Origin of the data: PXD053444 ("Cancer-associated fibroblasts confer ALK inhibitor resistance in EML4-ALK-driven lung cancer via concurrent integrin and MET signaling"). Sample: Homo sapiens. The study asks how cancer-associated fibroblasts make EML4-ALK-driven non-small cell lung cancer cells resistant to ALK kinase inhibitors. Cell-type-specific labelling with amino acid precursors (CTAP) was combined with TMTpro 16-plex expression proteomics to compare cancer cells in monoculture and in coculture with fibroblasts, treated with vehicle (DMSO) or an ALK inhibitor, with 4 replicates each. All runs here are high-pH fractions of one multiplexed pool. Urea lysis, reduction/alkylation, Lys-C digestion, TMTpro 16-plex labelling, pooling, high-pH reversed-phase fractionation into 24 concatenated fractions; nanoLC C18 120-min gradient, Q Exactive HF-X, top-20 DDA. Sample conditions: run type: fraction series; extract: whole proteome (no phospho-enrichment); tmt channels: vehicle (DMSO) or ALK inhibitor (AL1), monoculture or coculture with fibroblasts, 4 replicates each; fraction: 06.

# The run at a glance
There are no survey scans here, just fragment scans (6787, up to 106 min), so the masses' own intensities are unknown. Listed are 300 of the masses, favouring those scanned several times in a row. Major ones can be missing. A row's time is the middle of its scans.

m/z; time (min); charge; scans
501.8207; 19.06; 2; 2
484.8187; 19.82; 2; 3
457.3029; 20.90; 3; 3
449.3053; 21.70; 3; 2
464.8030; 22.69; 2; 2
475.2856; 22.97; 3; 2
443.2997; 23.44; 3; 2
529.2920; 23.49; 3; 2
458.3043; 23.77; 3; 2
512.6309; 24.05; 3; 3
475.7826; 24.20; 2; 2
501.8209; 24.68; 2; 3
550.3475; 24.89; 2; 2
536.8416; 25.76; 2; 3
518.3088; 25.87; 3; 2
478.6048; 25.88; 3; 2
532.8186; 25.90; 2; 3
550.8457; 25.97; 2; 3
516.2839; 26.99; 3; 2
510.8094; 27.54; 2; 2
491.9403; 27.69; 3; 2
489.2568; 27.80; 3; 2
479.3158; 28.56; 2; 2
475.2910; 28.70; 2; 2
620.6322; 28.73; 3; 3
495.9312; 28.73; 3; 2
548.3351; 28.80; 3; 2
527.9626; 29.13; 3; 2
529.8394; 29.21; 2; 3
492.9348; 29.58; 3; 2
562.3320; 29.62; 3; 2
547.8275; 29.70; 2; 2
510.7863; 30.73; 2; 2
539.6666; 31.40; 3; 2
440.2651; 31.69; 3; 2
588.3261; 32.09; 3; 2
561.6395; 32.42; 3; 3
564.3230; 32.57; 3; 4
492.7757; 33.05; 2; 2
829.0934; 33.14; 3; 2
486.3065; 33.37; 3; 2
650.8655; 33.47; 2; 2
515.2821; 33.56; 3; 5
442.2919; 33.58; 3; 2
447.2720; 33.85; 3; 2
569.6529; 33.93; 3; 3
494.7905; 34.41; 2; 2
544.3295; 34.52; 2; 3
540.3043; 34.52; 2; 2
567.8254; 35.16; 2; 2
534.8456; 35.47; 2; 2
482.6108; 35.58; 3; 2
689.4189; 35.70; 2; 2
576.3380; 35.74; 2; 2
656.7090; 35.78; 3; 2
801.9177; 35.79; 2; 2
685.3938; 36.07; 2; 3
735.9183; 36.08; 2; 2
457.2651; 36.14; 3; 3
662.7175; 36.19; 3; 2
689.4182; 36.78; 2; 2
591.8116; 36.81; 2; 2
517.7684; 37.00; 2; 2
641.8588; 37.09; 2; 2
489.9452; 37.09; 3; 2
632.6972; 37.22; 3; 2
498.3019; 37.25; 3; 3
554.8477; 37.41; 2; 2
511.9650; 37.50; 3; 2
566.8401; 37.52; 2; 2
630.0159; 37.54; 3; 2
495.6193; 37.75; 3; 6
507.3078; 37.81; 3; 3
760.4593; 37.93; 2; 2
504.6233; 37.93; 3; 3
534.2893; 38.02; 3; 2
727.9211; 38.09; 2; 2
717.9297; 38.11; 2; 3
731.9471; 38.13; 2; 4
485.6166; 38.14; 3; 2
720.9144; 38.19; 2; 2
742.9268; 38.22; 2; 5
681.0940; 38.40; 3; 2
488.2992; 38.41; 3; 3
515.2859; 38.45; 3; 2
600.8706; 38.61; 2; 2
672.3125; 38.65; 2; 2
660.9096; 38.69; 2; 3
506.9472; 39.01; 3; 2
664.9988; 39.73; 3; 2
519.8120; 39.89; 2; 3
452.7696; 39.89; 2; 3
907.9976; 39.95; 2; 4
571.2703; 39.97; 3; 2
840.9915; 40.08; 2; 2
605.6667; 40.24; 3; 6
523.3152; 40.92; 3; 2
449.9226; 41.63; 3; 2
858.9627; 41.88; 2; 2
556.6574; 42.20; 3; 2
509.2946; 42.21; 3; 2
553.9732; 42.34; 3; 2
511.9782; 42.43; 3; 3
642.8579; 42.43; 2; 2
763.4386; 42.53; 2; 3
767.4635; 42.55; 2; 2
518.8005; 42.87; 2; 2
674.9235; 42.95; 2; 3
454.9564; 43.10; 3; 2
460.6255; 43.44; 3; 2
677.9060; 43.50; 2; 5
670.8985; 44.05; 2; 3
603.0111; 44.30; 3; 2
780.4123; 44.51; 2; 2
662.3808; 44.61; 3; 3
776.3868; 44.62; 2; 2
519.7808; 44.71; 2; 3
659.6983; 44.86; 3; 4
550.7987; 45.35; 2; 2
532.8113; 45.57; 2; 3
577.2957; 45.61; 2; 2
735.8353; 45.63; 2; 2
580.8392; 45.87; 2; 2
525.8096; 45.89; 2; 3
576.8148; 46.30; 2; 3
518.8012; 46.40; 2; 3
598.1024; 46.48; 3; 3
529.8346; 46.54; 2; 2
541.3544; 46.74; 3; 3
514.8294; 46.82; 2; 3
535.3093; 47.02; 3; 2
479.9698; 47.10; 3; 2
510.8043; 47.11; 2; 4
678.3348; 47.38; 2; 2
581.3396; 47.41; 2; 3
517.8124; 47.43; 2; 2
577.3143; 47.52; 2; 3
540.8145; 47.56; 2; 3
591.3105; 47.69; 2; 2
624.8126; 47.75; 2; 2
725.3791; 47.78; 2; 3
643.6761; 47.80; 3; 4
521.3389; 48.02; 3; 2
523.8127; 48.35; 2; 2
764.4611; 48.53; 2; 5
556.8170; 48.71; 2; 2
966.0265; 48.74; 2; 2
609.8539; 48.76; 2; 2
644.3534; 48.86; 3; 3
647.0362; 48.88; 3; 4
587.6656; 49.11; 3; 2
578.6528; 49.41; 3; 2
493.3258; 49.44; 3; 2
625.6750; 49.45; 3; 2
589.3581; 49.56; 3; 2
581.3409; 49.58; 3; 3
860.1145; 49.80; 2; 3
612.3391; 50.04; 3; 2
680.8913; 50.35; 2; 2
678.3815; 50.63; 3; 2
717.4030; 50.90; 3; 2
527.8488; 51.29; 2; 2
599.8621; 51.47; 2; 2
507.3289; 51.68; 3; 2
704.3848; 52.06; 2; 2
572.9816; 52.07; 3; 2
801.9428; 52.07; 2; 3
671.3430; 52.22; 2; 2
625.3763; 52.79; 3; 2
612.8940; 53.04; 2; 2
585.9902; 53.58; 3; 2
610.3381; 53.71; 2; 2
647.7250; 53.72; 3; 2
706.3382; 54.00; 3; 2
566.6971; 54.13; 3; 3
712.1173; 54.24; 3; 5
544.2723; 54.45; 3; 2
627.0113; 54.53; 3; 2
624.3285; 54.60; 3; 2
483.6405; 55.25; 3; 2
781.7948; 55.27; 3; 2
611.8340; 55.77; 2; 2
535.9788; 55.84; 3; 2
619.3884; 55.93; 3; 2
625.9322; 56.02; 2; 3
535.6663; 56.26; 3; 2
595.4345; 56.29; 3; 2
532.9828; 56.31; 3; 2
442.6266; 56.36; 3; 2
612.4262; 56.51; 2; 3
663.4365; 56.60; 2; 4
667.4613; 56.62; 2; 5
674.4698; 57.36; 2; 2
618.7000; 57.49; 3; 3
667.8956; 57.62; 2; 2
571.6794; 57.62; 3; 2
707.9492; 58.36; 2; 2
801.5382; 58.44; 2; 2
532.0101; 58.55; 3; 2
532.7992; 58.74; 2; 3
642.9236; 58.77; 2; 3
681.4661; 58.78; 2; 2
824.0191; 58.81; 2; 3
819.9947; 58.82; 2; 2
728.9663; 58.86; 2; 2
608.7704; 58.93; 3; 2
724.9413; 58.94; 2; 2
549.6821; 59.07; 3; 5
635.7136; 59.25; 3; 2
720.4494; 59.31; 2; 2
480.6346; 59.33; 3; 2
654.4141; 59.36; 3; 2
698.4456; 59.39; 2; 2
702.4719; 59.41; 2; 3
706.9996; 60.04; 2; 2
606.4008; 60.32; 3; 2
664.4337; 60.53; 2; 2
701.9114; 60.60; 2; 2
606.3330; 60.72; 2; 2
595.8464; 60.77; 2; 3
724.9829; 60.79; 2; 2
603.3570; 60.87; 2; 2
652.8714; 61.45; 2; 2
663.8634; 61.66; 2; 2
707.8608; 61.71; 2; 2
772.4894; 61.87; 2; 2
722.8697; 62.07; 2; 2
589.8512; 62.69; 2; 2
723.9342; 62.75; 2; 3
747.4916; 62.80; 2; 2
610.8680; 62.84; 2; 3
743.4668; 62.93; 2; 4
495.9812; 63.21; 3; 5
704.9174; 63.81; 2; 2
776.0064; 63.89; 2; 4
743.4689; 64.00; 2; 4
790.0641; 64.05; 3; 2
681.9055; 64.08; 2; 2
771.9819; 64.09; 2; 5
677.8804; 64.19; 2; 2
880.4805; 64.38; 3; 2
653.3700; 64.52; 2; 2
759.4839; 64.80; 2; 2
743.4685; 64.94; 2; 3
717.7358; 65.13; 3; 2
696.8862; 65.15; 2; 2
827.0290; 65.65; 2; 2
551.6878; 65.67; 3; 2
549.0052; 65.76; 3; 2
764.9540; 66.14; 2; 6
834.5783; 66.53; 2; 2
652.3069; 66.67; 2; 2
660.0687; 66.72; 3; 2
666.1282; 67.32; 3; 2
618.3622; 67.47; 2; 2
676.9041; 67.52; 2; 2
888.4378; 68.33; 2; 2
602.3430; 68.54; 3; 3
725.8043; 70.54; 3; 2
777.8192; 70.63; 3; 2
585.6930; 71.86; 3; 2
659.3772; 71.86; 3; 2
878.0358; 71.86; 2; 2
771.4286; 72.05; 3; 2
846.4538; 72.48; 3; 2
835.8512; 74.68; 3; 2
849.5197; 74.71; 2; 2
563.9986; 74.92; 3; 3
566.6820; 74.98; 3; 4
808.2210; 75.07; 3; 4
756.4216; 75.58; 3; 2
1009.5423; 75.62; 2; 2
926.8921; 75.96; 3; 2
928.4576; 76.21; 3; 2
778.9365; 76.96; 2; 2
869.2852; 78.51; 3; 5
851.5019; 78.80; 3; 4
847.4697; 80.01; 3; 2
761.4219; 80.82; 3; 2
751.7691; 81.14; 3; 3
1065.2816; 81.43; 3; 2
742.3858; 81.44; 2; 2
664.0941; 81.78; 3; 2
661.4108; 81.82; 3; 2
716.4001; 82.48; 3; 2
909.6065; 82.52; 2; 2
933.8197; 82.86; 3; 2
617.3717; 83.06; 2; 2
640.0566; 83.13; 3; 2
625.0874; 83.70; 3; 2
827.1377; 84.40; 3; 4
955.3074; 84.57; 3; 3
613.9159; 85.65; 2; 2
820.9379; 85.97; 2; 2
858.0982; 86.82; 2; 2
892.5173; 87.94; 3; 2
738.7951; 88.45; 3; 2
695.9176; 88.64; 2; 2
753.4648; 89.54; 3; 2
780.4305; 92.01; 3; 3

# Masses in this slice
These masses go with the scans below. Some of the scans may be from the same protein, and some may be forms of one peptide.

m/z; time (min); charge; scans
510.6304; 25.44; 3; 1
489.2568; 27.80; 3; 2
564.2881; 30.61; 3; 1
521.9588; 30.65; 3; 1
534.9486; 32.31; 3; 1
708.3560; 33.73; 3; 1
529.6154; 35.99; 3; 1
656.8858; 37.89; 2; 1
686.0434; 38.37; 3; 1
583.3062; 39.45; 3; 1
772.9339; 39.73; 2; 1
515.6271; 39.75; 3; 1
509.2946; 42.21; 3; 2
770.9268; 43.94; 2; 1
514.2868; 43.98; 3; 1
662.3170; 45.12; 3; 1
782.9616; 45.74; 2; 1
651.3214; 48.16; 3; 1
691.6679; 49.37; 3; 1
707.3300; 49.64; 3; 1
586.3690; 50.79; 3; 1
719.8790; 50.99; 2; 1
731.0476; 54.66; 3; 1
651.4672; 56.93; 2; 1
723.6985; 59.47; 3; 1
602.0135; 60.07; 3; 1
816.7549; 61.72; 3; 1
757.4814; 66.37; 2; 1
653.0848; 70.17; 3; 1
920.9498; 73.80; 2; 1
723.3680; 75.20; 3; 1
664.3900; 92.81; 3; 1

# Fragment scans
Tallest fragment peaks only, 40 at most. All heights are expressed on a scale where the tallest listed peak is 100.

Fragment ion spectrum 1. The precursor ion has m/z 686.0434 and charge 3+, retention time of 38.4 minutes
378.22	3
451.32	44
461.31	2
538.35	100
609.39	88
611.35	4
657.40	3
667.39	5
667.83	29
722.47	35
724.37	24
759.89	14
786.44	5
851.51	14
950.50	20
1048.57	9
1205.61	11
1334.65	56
Ions assigned:
mz,ion
451.32,y1
461.31,b1
538.35,y2
609.39,y3
657.40,b3-NH3
667.83,b9++
722.47,y4
724.37,b10++
759.89,b11++
786.44,b4-NH3
851.51,y5
1205.61,b8
1334.65,b9
Assignment: (+304.21)-RNVESGEEELASK(+304.21)
Estimated probability: 0.99
Could also be: none

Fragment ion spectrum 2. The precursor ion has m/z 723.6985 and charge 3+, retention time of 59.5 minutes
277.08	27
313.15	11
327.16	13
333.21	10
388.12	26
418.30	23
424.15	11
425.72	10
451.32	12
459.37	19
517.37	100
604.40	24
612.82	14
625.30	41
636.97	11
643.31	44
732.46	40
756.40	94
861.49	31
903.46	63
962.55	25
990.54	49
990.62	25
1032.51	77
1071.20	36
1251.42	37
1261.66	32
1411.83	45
Ions assigned:
mz,ion
277.08,int(EM(+15.99))
313.15,y6-H2O++
418.30,b1
424.15,int(M(+15.99)EF)
517.37,b2
604.40,b3
625.30,y6-H2O
643.31,y6
732.46,b4
756.40,y7
861.49,b5
903.46,y8
962.55,a6
990.54,b6
1032.51,y9
Assignment: (+304.21)-LVSQEEM(+15.99)EFIQRGGPE
Estimated probability: 0.99
Could also be: none

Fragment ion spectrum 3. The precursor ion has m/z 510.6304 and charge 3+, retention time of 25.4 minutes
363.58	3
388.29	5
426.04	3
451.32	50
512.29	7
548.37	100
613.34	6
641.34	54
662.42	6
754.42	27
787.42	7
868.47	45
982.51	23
Ions assigned:
mz,ion
451.32,y1
512.29,b4
548.37,y2
613.34,a5
641.34,b5
662.42,y3
754.42,b6
868.47,b7
982.51,b8
Assignment: IRQNEINNPK(+304.21)
Estimated probability: 0.99
Could also be: none

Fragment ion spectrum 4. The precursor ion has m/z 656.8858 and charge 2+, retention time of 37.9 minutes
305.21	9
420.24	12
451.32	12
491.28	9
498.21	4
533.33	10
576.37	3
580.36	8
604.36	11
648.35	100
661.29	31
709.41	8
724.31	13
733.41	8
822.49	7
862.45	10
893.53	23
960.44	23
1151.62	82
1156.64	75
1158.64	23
Ions assigned:
mz,ion
305.21,cleaved tag
420.24,b1
451.32,y1
491.28,b2
576.37,a3
604.36,b3
709.41,y4
822.49,y5
862.45,b6
893.53,y6
Assignment: (+304.21)-DALGNSK(+304.21)
Estimated probability: 0.60
Could also be: none

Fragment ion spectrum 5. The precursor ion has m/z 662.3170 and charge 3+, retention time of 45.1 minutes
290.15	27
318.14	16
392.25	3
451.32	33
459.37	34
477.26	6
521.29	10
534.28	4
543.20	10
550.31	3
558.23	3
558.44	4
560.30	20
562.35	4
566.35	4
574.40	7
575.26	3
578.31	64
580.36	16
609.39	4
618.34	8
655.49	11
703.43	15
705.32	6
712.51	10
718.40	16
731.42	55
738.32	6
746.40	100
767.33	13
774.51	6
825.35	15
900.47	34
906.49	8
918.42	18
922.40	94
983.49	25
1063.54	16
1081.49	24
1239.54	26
Ions assigned:
mz,ion
318.14,int(PGY)
392.25,a1
477.26,b2
550.31,a3
558.23,y4-NH3
560.30,b3-H2O
575.26,y4
578.31,b3
718.40,a5
738.32,y5
746.40,b5
767.33,int(PSYQQY)
825.35,y6
900.47,b7
922.40,y7
1063.54,b8
1239.54,y10
Assignment: (+304.21)-DGTPAPGYPSYQQYH
Estimated probability: 0.99
Could also be: none

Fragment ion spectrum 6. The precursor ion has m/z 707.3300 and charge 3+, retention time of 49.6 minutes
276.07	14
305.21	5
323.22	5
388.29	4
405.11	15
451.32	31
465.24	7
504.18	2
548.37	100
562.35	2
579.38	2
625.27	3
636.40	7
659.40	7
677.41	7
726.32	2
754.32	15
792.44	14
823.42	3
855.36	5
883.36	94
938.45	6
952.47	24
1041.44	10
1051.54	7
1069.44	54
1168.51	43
Ions assigned:
mz,ion
276.07,int(C(+57.02)D)
305.21,cleaved tag
405.11,int(C(+57.02)DE)
451.32,y1
465.24,b1
504.18,int(VC(+57.02)DE)
548.37,y2
625.27,b2
659.40,y3-H2O
677.41,y3
726.32,a3
754.32,b3
792.44,y4
855.36,a4
883.36,b4
952.47,y5
1041.44,a5
1051.54,y6
1069.44,b5
1168.51,b6
Assignment: (+304.21)-C(+57.02)C(+57.02)EEWVC(+57.02)DEPK(+304.21)
Estimated probability: 0.99
Could also be: none

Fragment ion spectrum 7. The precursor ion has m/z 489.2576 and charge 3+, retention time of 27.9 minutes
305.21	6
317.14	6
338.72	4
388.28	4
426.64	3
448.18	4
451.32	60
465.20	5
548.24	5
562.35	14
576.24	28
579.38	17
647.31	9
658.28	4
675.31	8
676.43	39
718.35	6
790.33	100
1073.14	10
Ions assigned:
mz,ion
305.21,cleaved tag
317.14,b2
338.72,y3++
448.18,b3
451.32,y1
548.24,a4
562.35,y2-NH3
576.24,b4
579.38,y2
647.31,a5
658.28,b5-NH3
675.31,b5
676.43,y3
790.33,b6
Assignment: C(+57.02)RMQVDPQK(+304.21)
Estimated probability: 0.99
Could also be: none

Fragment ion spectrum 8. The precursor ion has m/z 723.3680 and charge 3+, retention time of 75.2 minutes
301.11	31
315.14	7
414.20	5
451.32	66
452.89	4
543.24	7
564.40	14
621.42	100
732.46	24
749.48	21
Ions assigned:
mz,ion
301.11,b3
315.14,int(WQ)
451.32,y1
543.24,b5
564.40,y2
621.42,y3
732.46,y4-NH3
749.48,y4
Assignment: NDALEMVEETTWQGLK(+304.21)
Estimated probability: 0.90
Could also be: none

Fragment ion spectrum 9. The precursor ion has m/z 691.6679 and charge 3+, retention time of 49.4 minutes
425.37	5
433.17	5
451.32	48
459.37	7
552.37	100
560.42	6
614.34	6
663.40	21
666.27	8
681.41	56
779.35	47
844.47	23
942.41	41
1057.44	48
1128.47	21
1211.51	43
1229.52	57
Ions assigned:
mz,ion
451.32,y1
552.37,y2
663.40,y3-H2O
666.27,b5
681.41,y3
779.35,b6
844.47,y4
942.41,b7
1057.44,b8
1128.47,b9
1211.51,b10-H2O
1229.52,b10
Assignment: DC(+57.02)RYALYDATYETK(+304.21)
Estimated probability: 0.99
Could also be: none

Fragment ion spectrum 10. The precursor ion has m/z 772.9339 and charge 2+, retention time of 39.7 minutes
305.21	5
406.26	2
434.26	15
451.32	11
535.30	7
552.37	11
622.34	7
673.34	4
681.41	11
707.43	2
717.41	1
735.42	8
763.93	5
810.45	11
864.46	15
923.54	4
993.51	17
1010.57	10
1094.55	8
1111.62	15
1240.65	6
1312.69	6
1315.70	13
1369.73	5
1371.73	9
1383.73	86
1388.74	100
Ions assigned:
mz,ion
305.21,cleaved tag
406.26,a1
434.26,b1
451.32,y1
535.30,b2
552.37,y2
622.34,b3
681.41,y3
707.43,a4
717.41,b4-H2O
735.42,b4
763.93,p-H2O++
810.45,y4
864.46,b5
923.54,y5
993.51,b6
1010.57,y6
1094.55,b7
1111.62,y7
Assignment: (+304.21)-ETSLEETK(+304.21)
Estimated probability: 0.99
Could also be: none

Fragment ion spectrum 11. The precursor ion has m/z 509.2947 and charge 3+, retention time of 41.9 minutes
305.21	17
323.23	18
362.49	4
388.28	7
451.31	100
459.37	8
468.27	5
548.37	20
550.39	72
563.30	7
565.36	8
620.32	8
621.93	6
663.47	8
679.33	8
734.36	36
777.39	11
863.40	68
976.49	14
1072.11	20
Ions assigned:
mz,ion
305.21,cleaved tag
451.31,y1
550.39,y2
563.30,b2
620.32,b3
663.47,y3
734.36,b4
863.40,b5
976.49,b6
Assignment: (+304.21)-EEGNELVK(+304.21)
Estimated probability: 0.99
Could also be: none

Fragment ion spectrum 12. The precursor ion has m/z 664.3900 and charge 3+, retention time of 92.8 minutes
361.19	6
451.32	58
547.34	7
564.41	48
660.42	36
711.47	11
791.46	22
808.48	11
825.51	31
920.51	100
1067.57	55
Ions assigned:
mz,ion
361.19,int(FVN)
451.32,y1
547.34,b2
564.41,y2
660.42,b3
711.47,y3
791.46,b4
808.48,y4-NH3
825.51,y4
920.51,b5
1067.57,b6
Assignment: (+304.21)-LEIMEFVNFLK(+304.21)
Estimated probability: 0.99
Could also be: none

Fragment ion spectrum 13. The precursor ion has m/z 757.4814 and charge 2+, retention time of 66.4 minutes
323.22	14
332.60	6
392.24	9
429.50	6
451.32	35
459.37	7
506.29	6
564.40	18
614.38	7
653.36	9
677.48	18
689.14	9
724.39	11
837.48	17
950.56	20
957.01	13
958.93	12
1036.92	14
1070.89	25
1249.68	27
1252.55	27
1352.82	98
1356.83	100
Ions assigned:
mz,ion
392.24,b1
451.32,y1
506.29,b2
564.40,y2
653.36,b3
677.48,y3
724.39,b4
837.48,b5
950.56,b6
Assignment: (+304.21)-SNFALLLK(+304.21)
Estimated probability: 0.99
Could also be: none

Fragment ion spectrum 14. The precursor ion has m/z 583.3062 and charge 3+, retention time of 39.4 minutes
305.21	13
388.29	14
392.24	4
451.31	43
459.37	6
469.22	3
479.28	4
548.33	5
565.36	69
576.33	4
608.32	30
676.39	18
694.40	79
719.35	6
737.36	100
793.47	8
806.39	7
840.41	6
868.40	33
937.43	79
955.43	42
Ions assigned:
mz,ion
305.21,cleaved tag
392.24,b1
451.31,y1
479.28,b2
548.33,y2-NH3
565.36,y2
608.32,b3
676.39,y3-H2O
694.40,y3
719.35,b4-H2O
737.36,b4
793.47,y4
840.41,a5
868.40,b5
937.43,b6-H2O
955.43,b6
Assignment: (+304.21)-SSEEMSVENK(+304.21)
Estimated probability: 0.99
Could also be: none

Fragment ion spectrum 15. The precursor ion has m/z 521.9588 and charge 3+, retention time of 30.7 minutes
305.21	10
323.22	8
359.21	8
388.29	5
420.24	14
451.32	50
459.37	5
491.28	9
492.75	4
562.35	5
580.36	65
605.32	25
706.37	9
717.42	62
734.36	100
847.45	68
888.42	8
Ions assigned:
mz,ion
305.21,cleaved tag
359.21,y3++
420.24,b1
451.32,y1
491.28,b2
492.75,b6++
562.35,y2-H2O
580.36,y2
605.32,b3
706.37,a4
717.42,y3
734.36,b4
847.45,b5
Assignment: (+304.21)-DANEIHEK(+304.21)
Estimated probability: 0.99
Could also be: none

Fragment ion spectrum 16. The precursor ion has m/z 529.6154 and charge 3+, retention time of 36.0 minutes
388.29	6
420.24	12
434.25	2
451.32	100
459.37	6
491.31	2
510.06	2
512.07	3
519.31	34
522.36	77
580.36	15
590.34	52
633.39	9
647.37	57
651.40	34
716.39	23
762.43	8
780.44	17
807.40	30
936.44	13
Ions assigned:
mz,ion
420.24,b1
451.32,y1
491.31,a2
519.31,b2
522.36,y2
590.34,b3
633.39,y3-H2O
647.37,b4
651.40,y3
762.43,y4-H2O
780.44,y4
807.40,b5
936.44,b6
Assignment: (+304.21)-DVAGC(+57.02)EEAK(+304.21)
Estimated probability: 0.99
Could also be: none

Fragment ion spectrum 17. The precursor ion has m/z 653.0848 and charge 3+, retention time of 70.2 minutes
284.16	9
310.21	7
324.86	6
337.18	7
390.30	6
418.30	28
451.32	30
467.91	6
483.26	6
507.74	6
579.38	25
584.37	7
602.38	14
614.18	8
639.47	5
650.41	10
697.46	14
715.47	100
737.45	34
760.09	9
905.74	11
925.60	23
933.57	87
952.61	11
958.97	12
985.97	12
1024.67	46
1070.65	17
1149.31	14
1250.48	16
Ions assigned:
mz,ion
284.16,int(PVS)
310.21,int(PLV)
390.30,a1
418.30,b1
451.32,y1
579.38,y2
584.37,b3-H2O
602.38,b3
650.41,y3
697.46,b4-H2O
715.47,b4
737.45,y4
925.60,b6
933.57,y6
1024.67,b7
Assignment: (+304.21)-LPSIPLVPVSAQK(+304.21)
Estimated probability: 0.99
Could also be: none

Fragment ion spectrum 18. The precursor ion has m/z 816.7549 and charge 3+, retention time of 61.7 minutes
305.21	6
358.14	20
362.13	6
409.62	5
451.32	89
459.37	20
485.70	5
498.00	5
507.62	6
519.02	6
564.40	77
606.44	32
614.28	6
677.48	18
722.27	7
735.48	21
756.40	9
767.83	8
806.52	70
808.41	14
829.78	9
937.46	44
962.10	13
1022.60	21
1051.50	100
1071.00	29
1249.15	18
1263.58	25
Ions assigned:
mz,ion
305.21,cleaved tag
451.32,y1
564.40,y2
677.48,y3
756.40,y10++
806.52,y4
808.41,b5
937.46,b6
1022.60,y6
1051.50,b7
1263.58,b9
Assignment: (+304.21)-ASMDVENPDYSEEILK(+304.21)
Estimated probability: 0.99
Could also be: none

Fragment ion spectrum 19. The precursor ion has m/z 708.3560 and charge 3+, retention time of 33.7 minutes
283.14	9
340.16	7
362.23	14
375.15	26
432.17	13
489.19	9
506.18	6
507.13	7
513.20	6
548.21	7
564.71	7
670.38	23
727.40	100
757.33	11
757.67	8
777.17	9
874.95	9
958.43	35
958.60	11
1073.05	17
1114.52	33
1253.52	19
Ions assigned:
mz,ion
283.14,int(PGGA)
340.16,int(PGGAG)
362.23,b1
375.15,y4
432.17,y5
489.19,y6
670.38,b5
727.40,b6
874.95,b20++
958.43,y12
1114.52,y14
Assignment: (+304.21)-GPGPGGPGGAGVARGGAGGGPSGD
Estimated probability: 0.90
Could also be: none

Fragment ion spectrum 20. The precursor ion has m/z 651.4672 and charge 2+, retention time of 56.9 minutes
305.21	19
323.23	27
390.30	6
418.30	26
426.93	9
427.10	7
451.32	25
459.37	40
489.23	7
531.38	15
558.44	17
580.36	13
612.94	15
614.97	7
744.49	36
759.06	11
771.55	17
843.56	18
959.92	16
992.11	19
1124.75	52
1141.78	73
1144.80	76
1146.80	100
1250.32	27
Ions assigned: nothing assigned
Assignment: none found

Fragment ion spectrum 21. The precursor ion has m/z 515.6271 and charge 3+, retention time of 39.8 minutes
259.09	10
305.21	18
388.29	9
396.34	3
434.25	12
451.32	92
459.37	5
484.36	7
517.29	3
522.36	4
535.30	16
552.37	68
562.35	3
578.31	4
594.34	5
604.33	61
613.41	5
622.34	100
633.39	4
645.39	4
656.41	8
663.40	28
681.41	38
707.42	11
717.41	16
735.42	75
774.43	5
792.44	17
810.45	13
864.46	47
Same neutral mass as scan 10, at another charge and at about the same time. Recurring here: that scan's b2, b3, b4, b5, y1, y2, y3 and y4.
Ions assigned:
mz,ion
259.09,int(EE)
305.21,cleaved tag
434.25,b1
451.32,y1
517.29,b2-H2O
535.30,b2
552.37,y2
594.34,a3
604.33,b3-H2O
622.34,b3
663.40,y3-H2O
681.41,y3
707.42,a4
717.41,b4-H2O
735.42,b4
792.44,y4-H2O
810.45,y4
864.46,b5
Assignment: (+304.21)-ETSLEETK(+304.21)
Estimated probability: 0.99
Could also be: none

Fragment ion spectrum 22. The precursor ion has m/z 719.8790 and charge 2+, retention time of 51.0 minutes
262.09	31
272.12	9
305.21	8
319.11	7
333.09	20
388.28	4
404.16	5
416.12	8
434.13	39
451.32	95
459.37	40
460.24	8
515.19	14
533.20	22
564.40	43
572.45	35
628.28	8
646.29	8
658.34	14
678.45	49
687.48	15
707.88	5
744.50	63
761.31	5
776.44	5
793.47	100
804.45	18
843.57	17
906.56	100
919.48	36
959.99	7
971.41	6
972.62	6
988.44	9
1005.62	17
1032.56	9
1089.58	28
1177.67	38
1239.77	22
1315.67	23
Ions assigned:
mz,ion
262.09,b2
272.12,int(GDV)
305.21,cleaved tag
319.11,b3
333.09,int(C(+57.02)GD)
416.12,b4-H2O
434.13,b4
451.32,y1
515.19,b5-H2O
533.20,b5
564.40,y2
628.28,b6-H2O
646.29,b6
678.45,y3
761.31,b7
776.44,y4-NH3
793.47,y4
906.56,y5
971.41,b9-NH3
988.44,b9
1005.62,y6
1177.67,y8
Assignment: TC(+57.02)GDVLDNLK(+304.21)
Estimated probability: 0.99
Could also be: none

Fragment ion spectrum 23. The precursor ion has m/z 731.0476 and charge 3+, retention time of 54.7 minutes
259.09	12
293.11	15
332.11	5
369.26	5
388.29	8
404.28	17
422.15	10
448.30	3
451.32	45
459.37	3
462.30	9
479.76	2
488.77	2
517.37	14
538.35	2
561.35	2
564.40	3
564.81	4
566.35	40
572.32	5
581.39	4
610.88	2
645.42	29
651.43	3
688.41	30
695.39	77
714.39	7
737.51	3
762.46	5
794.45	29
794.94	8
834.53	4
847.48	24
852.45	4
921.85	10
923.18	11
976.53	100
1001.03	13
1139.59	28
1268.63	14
Ions assigned:
mz,ion
259.09,int(EE)
293.11,int(EY)
332.11,int(SDE)
404.28,b1
422.15,int(EYE)
451.32,y1
517.37,b2
566.35,y2
645.42,b3
695.39,y3
794.45,y4
847.48,b5
976.53,b6
1139.59,b7
1268.63,b8
Assignment: (+304.21)-VLQSDEYEEVEDK(+304.21)
Estimated probability: 0.99
Could also be: none

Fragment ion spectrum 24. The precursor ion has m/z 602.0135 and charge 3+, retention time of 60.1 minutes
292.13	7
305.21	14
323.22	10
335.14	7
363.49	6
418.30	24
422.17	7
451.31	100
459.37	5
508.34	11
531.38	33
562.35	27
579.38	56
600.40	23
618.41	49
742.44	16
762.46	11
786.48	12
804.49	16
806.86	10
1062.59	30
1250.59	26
Ions assigned:
mz,ion
292.13,int(YQ)
305.21,cleaved tag
335.14,int(GNY)
418.30,b1
422.17,int(SGNY)
451.31,y1
531.38,b2
562.35,y2-NH3
579.38,y2
600.40,b3-H2O
618.41,b3
742.44,y3
786.48,b4-H2O
804.49,b4
1062.59,b7
Assignment: (+304.21)-LISWSGNYQK(+304.21)
Estimated probability: 0.99
Could also be: none

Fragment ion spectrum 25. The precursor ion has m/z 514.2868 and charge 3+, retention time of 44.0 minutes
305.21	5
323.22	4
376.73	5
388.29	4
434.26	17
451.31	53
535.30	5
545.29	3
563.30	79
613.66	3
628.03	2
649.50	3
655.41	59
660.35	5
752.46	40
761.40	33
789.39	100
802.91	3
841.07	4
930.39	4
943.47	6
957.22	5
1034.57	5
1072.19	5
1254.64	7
Ions assigned:
mz,ion
305.21,cleaved tag
376.73,y4++
434.26,b1
451.31,y1
535.30,a2
545.29,b2-H2O
563.30,b2
655.41,y3
660.35,b3
752.46,y4
761.40,a4
789.39,b4
943.47,b6
Assignment: (+304.21)-EEPEPGFK(+304.21)
Estimated probability: 0.99
Could also be: none

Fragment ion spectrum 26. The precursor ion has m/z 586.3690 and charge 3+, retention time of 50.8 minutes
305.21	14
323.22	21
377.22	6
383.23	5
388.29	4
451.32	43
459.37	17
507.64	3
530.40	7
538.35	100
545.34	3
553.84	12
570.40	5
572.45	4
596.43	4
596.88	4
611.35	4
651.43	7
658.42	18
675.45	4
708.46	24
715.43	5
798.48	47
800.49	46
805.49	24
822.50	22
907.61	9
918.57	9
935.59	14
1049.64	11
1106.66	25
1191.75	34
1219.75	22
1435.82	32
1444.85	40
Ions assigned:
mz,ion
305.21,cleaved tag
451.32,y1
538.35,y2
545.34,b2-NH3
553.84,b7++
651.43,y3
658.42,b3-NH3
675.45,b3
708.46,y4
805.49,b4-NH3
918.57,b5-NH3
1049.64,b6
1106.66,b7
1191.75,a8
1219.75,b8
Assignment: (+304.21)-RTLFINGISK(+304.21)
Estimated probability: 0.99
Could also be: none

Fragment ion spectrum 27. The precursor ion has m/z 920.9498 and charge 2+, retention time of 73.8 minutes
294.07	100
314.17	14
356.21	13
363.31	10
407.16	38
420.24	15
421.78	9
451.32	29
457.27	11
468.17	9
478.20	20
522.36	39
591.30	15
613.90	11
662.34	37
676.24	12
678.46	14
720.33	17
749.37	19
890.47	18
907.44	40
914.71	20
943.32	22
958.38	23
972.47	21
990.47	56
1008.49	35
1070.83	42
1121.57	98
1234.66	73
Ions assigned:
mz,ion
294.07,y2
314.17,int(LEA)
407.16,y3
420.24,b1
457.27,int(TLLE)
478.20,y4
591.30,b3
662.34,b4
720.33,y6
749.37,b5
907.44,b7
990.47,b8-H2O
1008.49,b8
1121.57,b9
1234.66,b10
Assignment: (+304.21)-DGNASGTTLLEALDC(+57.02)
Estimated probability: 0.99
Could also be: none

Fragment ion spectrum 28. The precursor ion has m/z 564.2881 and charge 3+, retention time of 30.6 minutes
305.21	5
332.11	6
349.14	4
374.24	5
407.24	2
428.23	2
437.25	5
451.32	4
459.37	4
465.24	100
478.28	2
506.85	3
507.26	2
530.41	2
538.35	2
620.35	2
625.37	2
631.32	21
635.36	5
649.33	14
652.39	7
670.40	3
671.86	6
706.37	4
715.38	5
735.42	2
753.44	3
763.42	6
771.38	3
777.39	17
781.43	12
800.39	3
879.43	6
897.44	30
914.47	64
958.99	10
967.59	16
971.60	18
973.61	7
Ions assigned:
mz,ion
305.21,cleaved tag
332.11,y3-NH3
349.14,y3
437.25,a1
465.24,b1
631.32,b3-H2O
649.33,b3
671.86,b10++
706.37,b11-H2O++
715.38,b11++
777.39,b4
800.39,y8-NH3
897.44,y9-NH3
914.47,y9
Assignment: (+304.21)-C(+57.02)PSQPVRAAASQD
Estimated probability: 0.80
Could also be: none

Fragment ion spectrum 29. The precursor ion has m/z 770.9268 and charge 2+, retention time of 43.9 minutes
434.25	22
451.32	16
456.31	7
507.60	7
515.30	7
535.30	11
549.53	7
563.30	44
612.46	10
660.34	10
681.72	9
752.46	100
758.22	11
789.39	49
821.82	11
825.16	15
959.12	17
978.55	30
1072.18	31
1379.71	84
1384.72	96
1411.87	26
The same neutral mass as scan 25, at another charge and at about the same time. Recurring here: that scan's b1, b2, b3, b4, y1 and y4.
Ions assigned:
mz,ion
434.25,b1
451.32,y1
535.30,a2
563.30,b2
660.34,b3
752.46,y4
789.39,b4
978.55,y6
Assignment: (+304.21)-EEPEPGFK(+304.21)
Estimated probability: 0.98
Could also be: none

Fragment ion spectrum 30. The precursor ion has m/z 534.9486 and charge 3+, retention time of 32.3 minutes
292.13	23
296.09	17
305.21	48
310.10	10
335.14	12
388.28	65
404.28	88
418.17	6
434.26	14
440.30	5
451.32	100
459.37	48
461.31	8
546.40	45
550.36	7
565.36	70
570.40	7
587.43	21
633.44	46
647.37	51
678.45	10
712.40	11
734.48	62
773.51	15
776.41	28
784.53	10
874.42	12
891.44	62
Ions assigned:
mz,ion
305.21,cleaved tag
404.28,b1
451.32,y1
565.36,y2
647.37,b3
712.40,y3
776.41,b4
874.42,b5-NH3
891.44,b5
Assignment: (+304.21)-VENEDM(+15.99)NK(+304.21)
Estimated probability: 0.99
Could also be: none

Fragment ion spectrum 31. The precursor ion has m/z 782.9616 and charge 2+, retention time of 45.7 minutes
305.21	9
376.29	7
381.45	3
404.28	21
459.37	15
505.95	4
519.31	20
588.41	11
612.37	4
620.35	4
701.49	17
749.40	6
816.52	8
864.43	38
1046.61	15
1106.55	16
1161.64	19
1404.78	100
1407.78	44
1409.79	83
Ions assigned: nothing assigned
Assignment: unknown

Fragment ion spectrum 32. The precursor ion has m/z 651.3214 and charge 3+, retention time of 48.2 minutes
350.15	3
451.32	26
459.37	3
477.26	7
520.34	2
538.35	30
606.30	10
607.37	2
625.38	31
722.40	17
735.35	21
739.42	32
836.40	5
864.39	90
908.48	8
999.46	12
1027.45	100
Ions assigned:
mz,ion
350.15,int(YW)
451.32,y1
477.26,b2
520.34,y2-H2O
538.35,y2
606.30,b3
607.37,y3-H2O
625.38,y3
722.40,y4-NH3
735.35,b4
739.42,y4
836.40,a5
864.39,b5
908.48,y5-NH3
999.46,a6
1027.45,b6
Assignment: (+304.21)-GDEEEYWNSSK(+304.21)
Estimated probability: 0.99
Could also be: none

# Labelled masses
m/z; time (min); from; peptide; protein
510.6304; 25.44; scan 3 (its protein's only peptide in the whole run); IRQNEINNPK(+304.21); SF3A1 (rests on one peptide)
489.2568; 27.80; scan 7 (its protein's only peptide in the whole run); C(+57.02)RMQVDPQK(+304.21); SLC25A3 (rests on one peptide)
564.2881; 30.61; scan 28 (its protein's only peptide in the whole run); (+304.21)-C(+57.02)PSQPVRAAASQD (uncertain); PCOLCE, if the peptide is right (rests on one peptide)
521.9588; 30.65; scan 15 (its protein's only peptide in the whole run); (+304.21)-DANEIHEK(+304.21); CLIC6 (rests on one peptide)
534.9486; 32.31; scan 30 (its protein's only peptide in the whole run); (+304.21)-VENEDM(+15.99)NK(+304.21); SEPTIN2 (rests on one peptide)
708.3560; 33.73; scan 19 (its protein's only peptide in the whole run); (+304.21)-GPGPGGPGGAGVARGGAGGGPSGD; NRGN (rests on one peptide)
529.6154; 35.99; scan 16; (+304.21)-DVAGC(+57.02)EEAK(+304.21); AFG3L2
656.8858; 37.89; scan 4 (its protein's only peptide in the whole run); (+304.21)-DALGNSK(+304.21) (uncertain); TG, if the peptide is right (rests on one peptide)
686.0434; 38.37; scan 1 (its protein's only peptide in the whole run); (+304.21)-RNVESGEEELASK(+304.21); PGAM5 (rests on one peptide)
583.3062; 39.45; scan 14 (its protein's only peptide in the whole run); (+304.21)-SSEEMSVENK(+304.21); PPP4R1 (rests on one peptide)
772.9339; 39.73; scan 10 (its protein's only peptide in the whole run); (+304.21)-ETSLEETK(+304.21); HUWE1 (rests on one peptide)
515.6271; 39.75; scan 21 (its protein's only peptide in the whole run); (+304.21)-ETSLEETK(+304.21); HUWE1 (rests on one peptide)
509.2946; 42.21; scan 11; (+304.21)-EEGNELVK(+304.21); TOMM34
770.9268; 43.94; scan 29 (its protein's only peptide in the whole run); (+304.21)-EEPEPGFK(+304.21); QARS1 (rests on one peptide)
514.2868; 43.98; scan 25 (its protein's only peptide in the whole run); (+304.21)-EEPEPGFK(+304.21); QARS1 (rests on one peptide)
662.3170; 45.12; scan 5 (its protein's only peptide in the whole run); (+304.21)-DGTPAPGYPSYQQYH; TIMM17B (rests on one peptide)
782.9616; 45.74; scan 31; not assigned; -
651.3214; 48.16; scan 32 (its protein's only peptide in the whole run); (+304.21)-GDEEEYWNSSK(+304.21); VIPAS39 (rests on one peptide)
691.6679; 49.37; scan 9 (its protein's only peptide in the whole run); DC(+57.02)RYALYDATYETK(+304.21); CFL1 (or a close relative) (rests on one peptide)
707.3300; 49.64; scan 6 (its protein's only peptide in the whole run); (+304.21)-C(+57.02)C(+57.02)EEWVC(+57.02)DEPK(+304.21); CCN2 (rests on one peptide)
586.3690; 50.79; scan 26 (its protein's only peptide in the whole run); (+304.21)-RTLFINGISK(+304.21); TMEM63B (rests on one peptide)
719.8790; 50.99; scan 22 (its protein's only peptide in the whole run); TC(+57.02)GDVLDNLK(+304.21); SMS (rests on one peptide)
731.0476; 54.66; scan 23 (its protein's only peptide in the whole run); (+304.21)-VLQSDEYEEVEDK(+304.21); IPO8 (rests on one peptide)
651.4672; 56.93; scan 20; not assigned; -
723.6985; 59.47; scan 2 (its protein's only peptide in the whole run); (+304.21)-LVSQEEM(+15.99)EFIQRGGPE; KGD4 (rests on one peptide)
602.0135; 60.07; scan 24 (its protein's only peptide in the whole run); (+304.21)-LISWSGNYQK(+304.21); EML1 (rests on one peptide)
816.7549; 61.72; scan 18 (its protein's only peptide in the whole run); (+304.21)-ASMDVENPDYSEEILK(+304.21); UTP6 (rests on one peptide)
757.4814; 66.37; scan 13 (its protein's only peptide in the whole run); (+304.21)-SNFALLLK(+304.21); CYP20A1 (rests on one peptide)
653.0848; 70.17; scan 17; (+304.21)-LPSIPLVPVSAQK(+304.21); TOMM34
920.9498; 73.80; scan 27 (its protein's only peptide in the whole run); (+304.21)-DGNASGTTLLEALDC(+57.02); EEF1A1 (or a close relative) (rests on one peptide)
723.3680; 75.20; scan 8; NDALEMVEETTWQGLK(+304.21); ACADVL
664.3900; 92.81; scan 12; (+304.21)-LEIMEFVNFLK(+304.21); AFG3L2

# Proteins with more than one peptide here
- Scans 11 and 17: 2 peptides of Mitochondrial import receptor subunit TOM34 (TOMM34, Q15785). These scans cover residues 144-156 and 198-205 of its 309 residues.
- Scans 12 and 16: 2 peptides of Mitochondrial inner membrane m-AAA protease component AFG3L2 (AFG3L2, Q9Y4W6). These scans cover residues 309-328 of its 797 residues.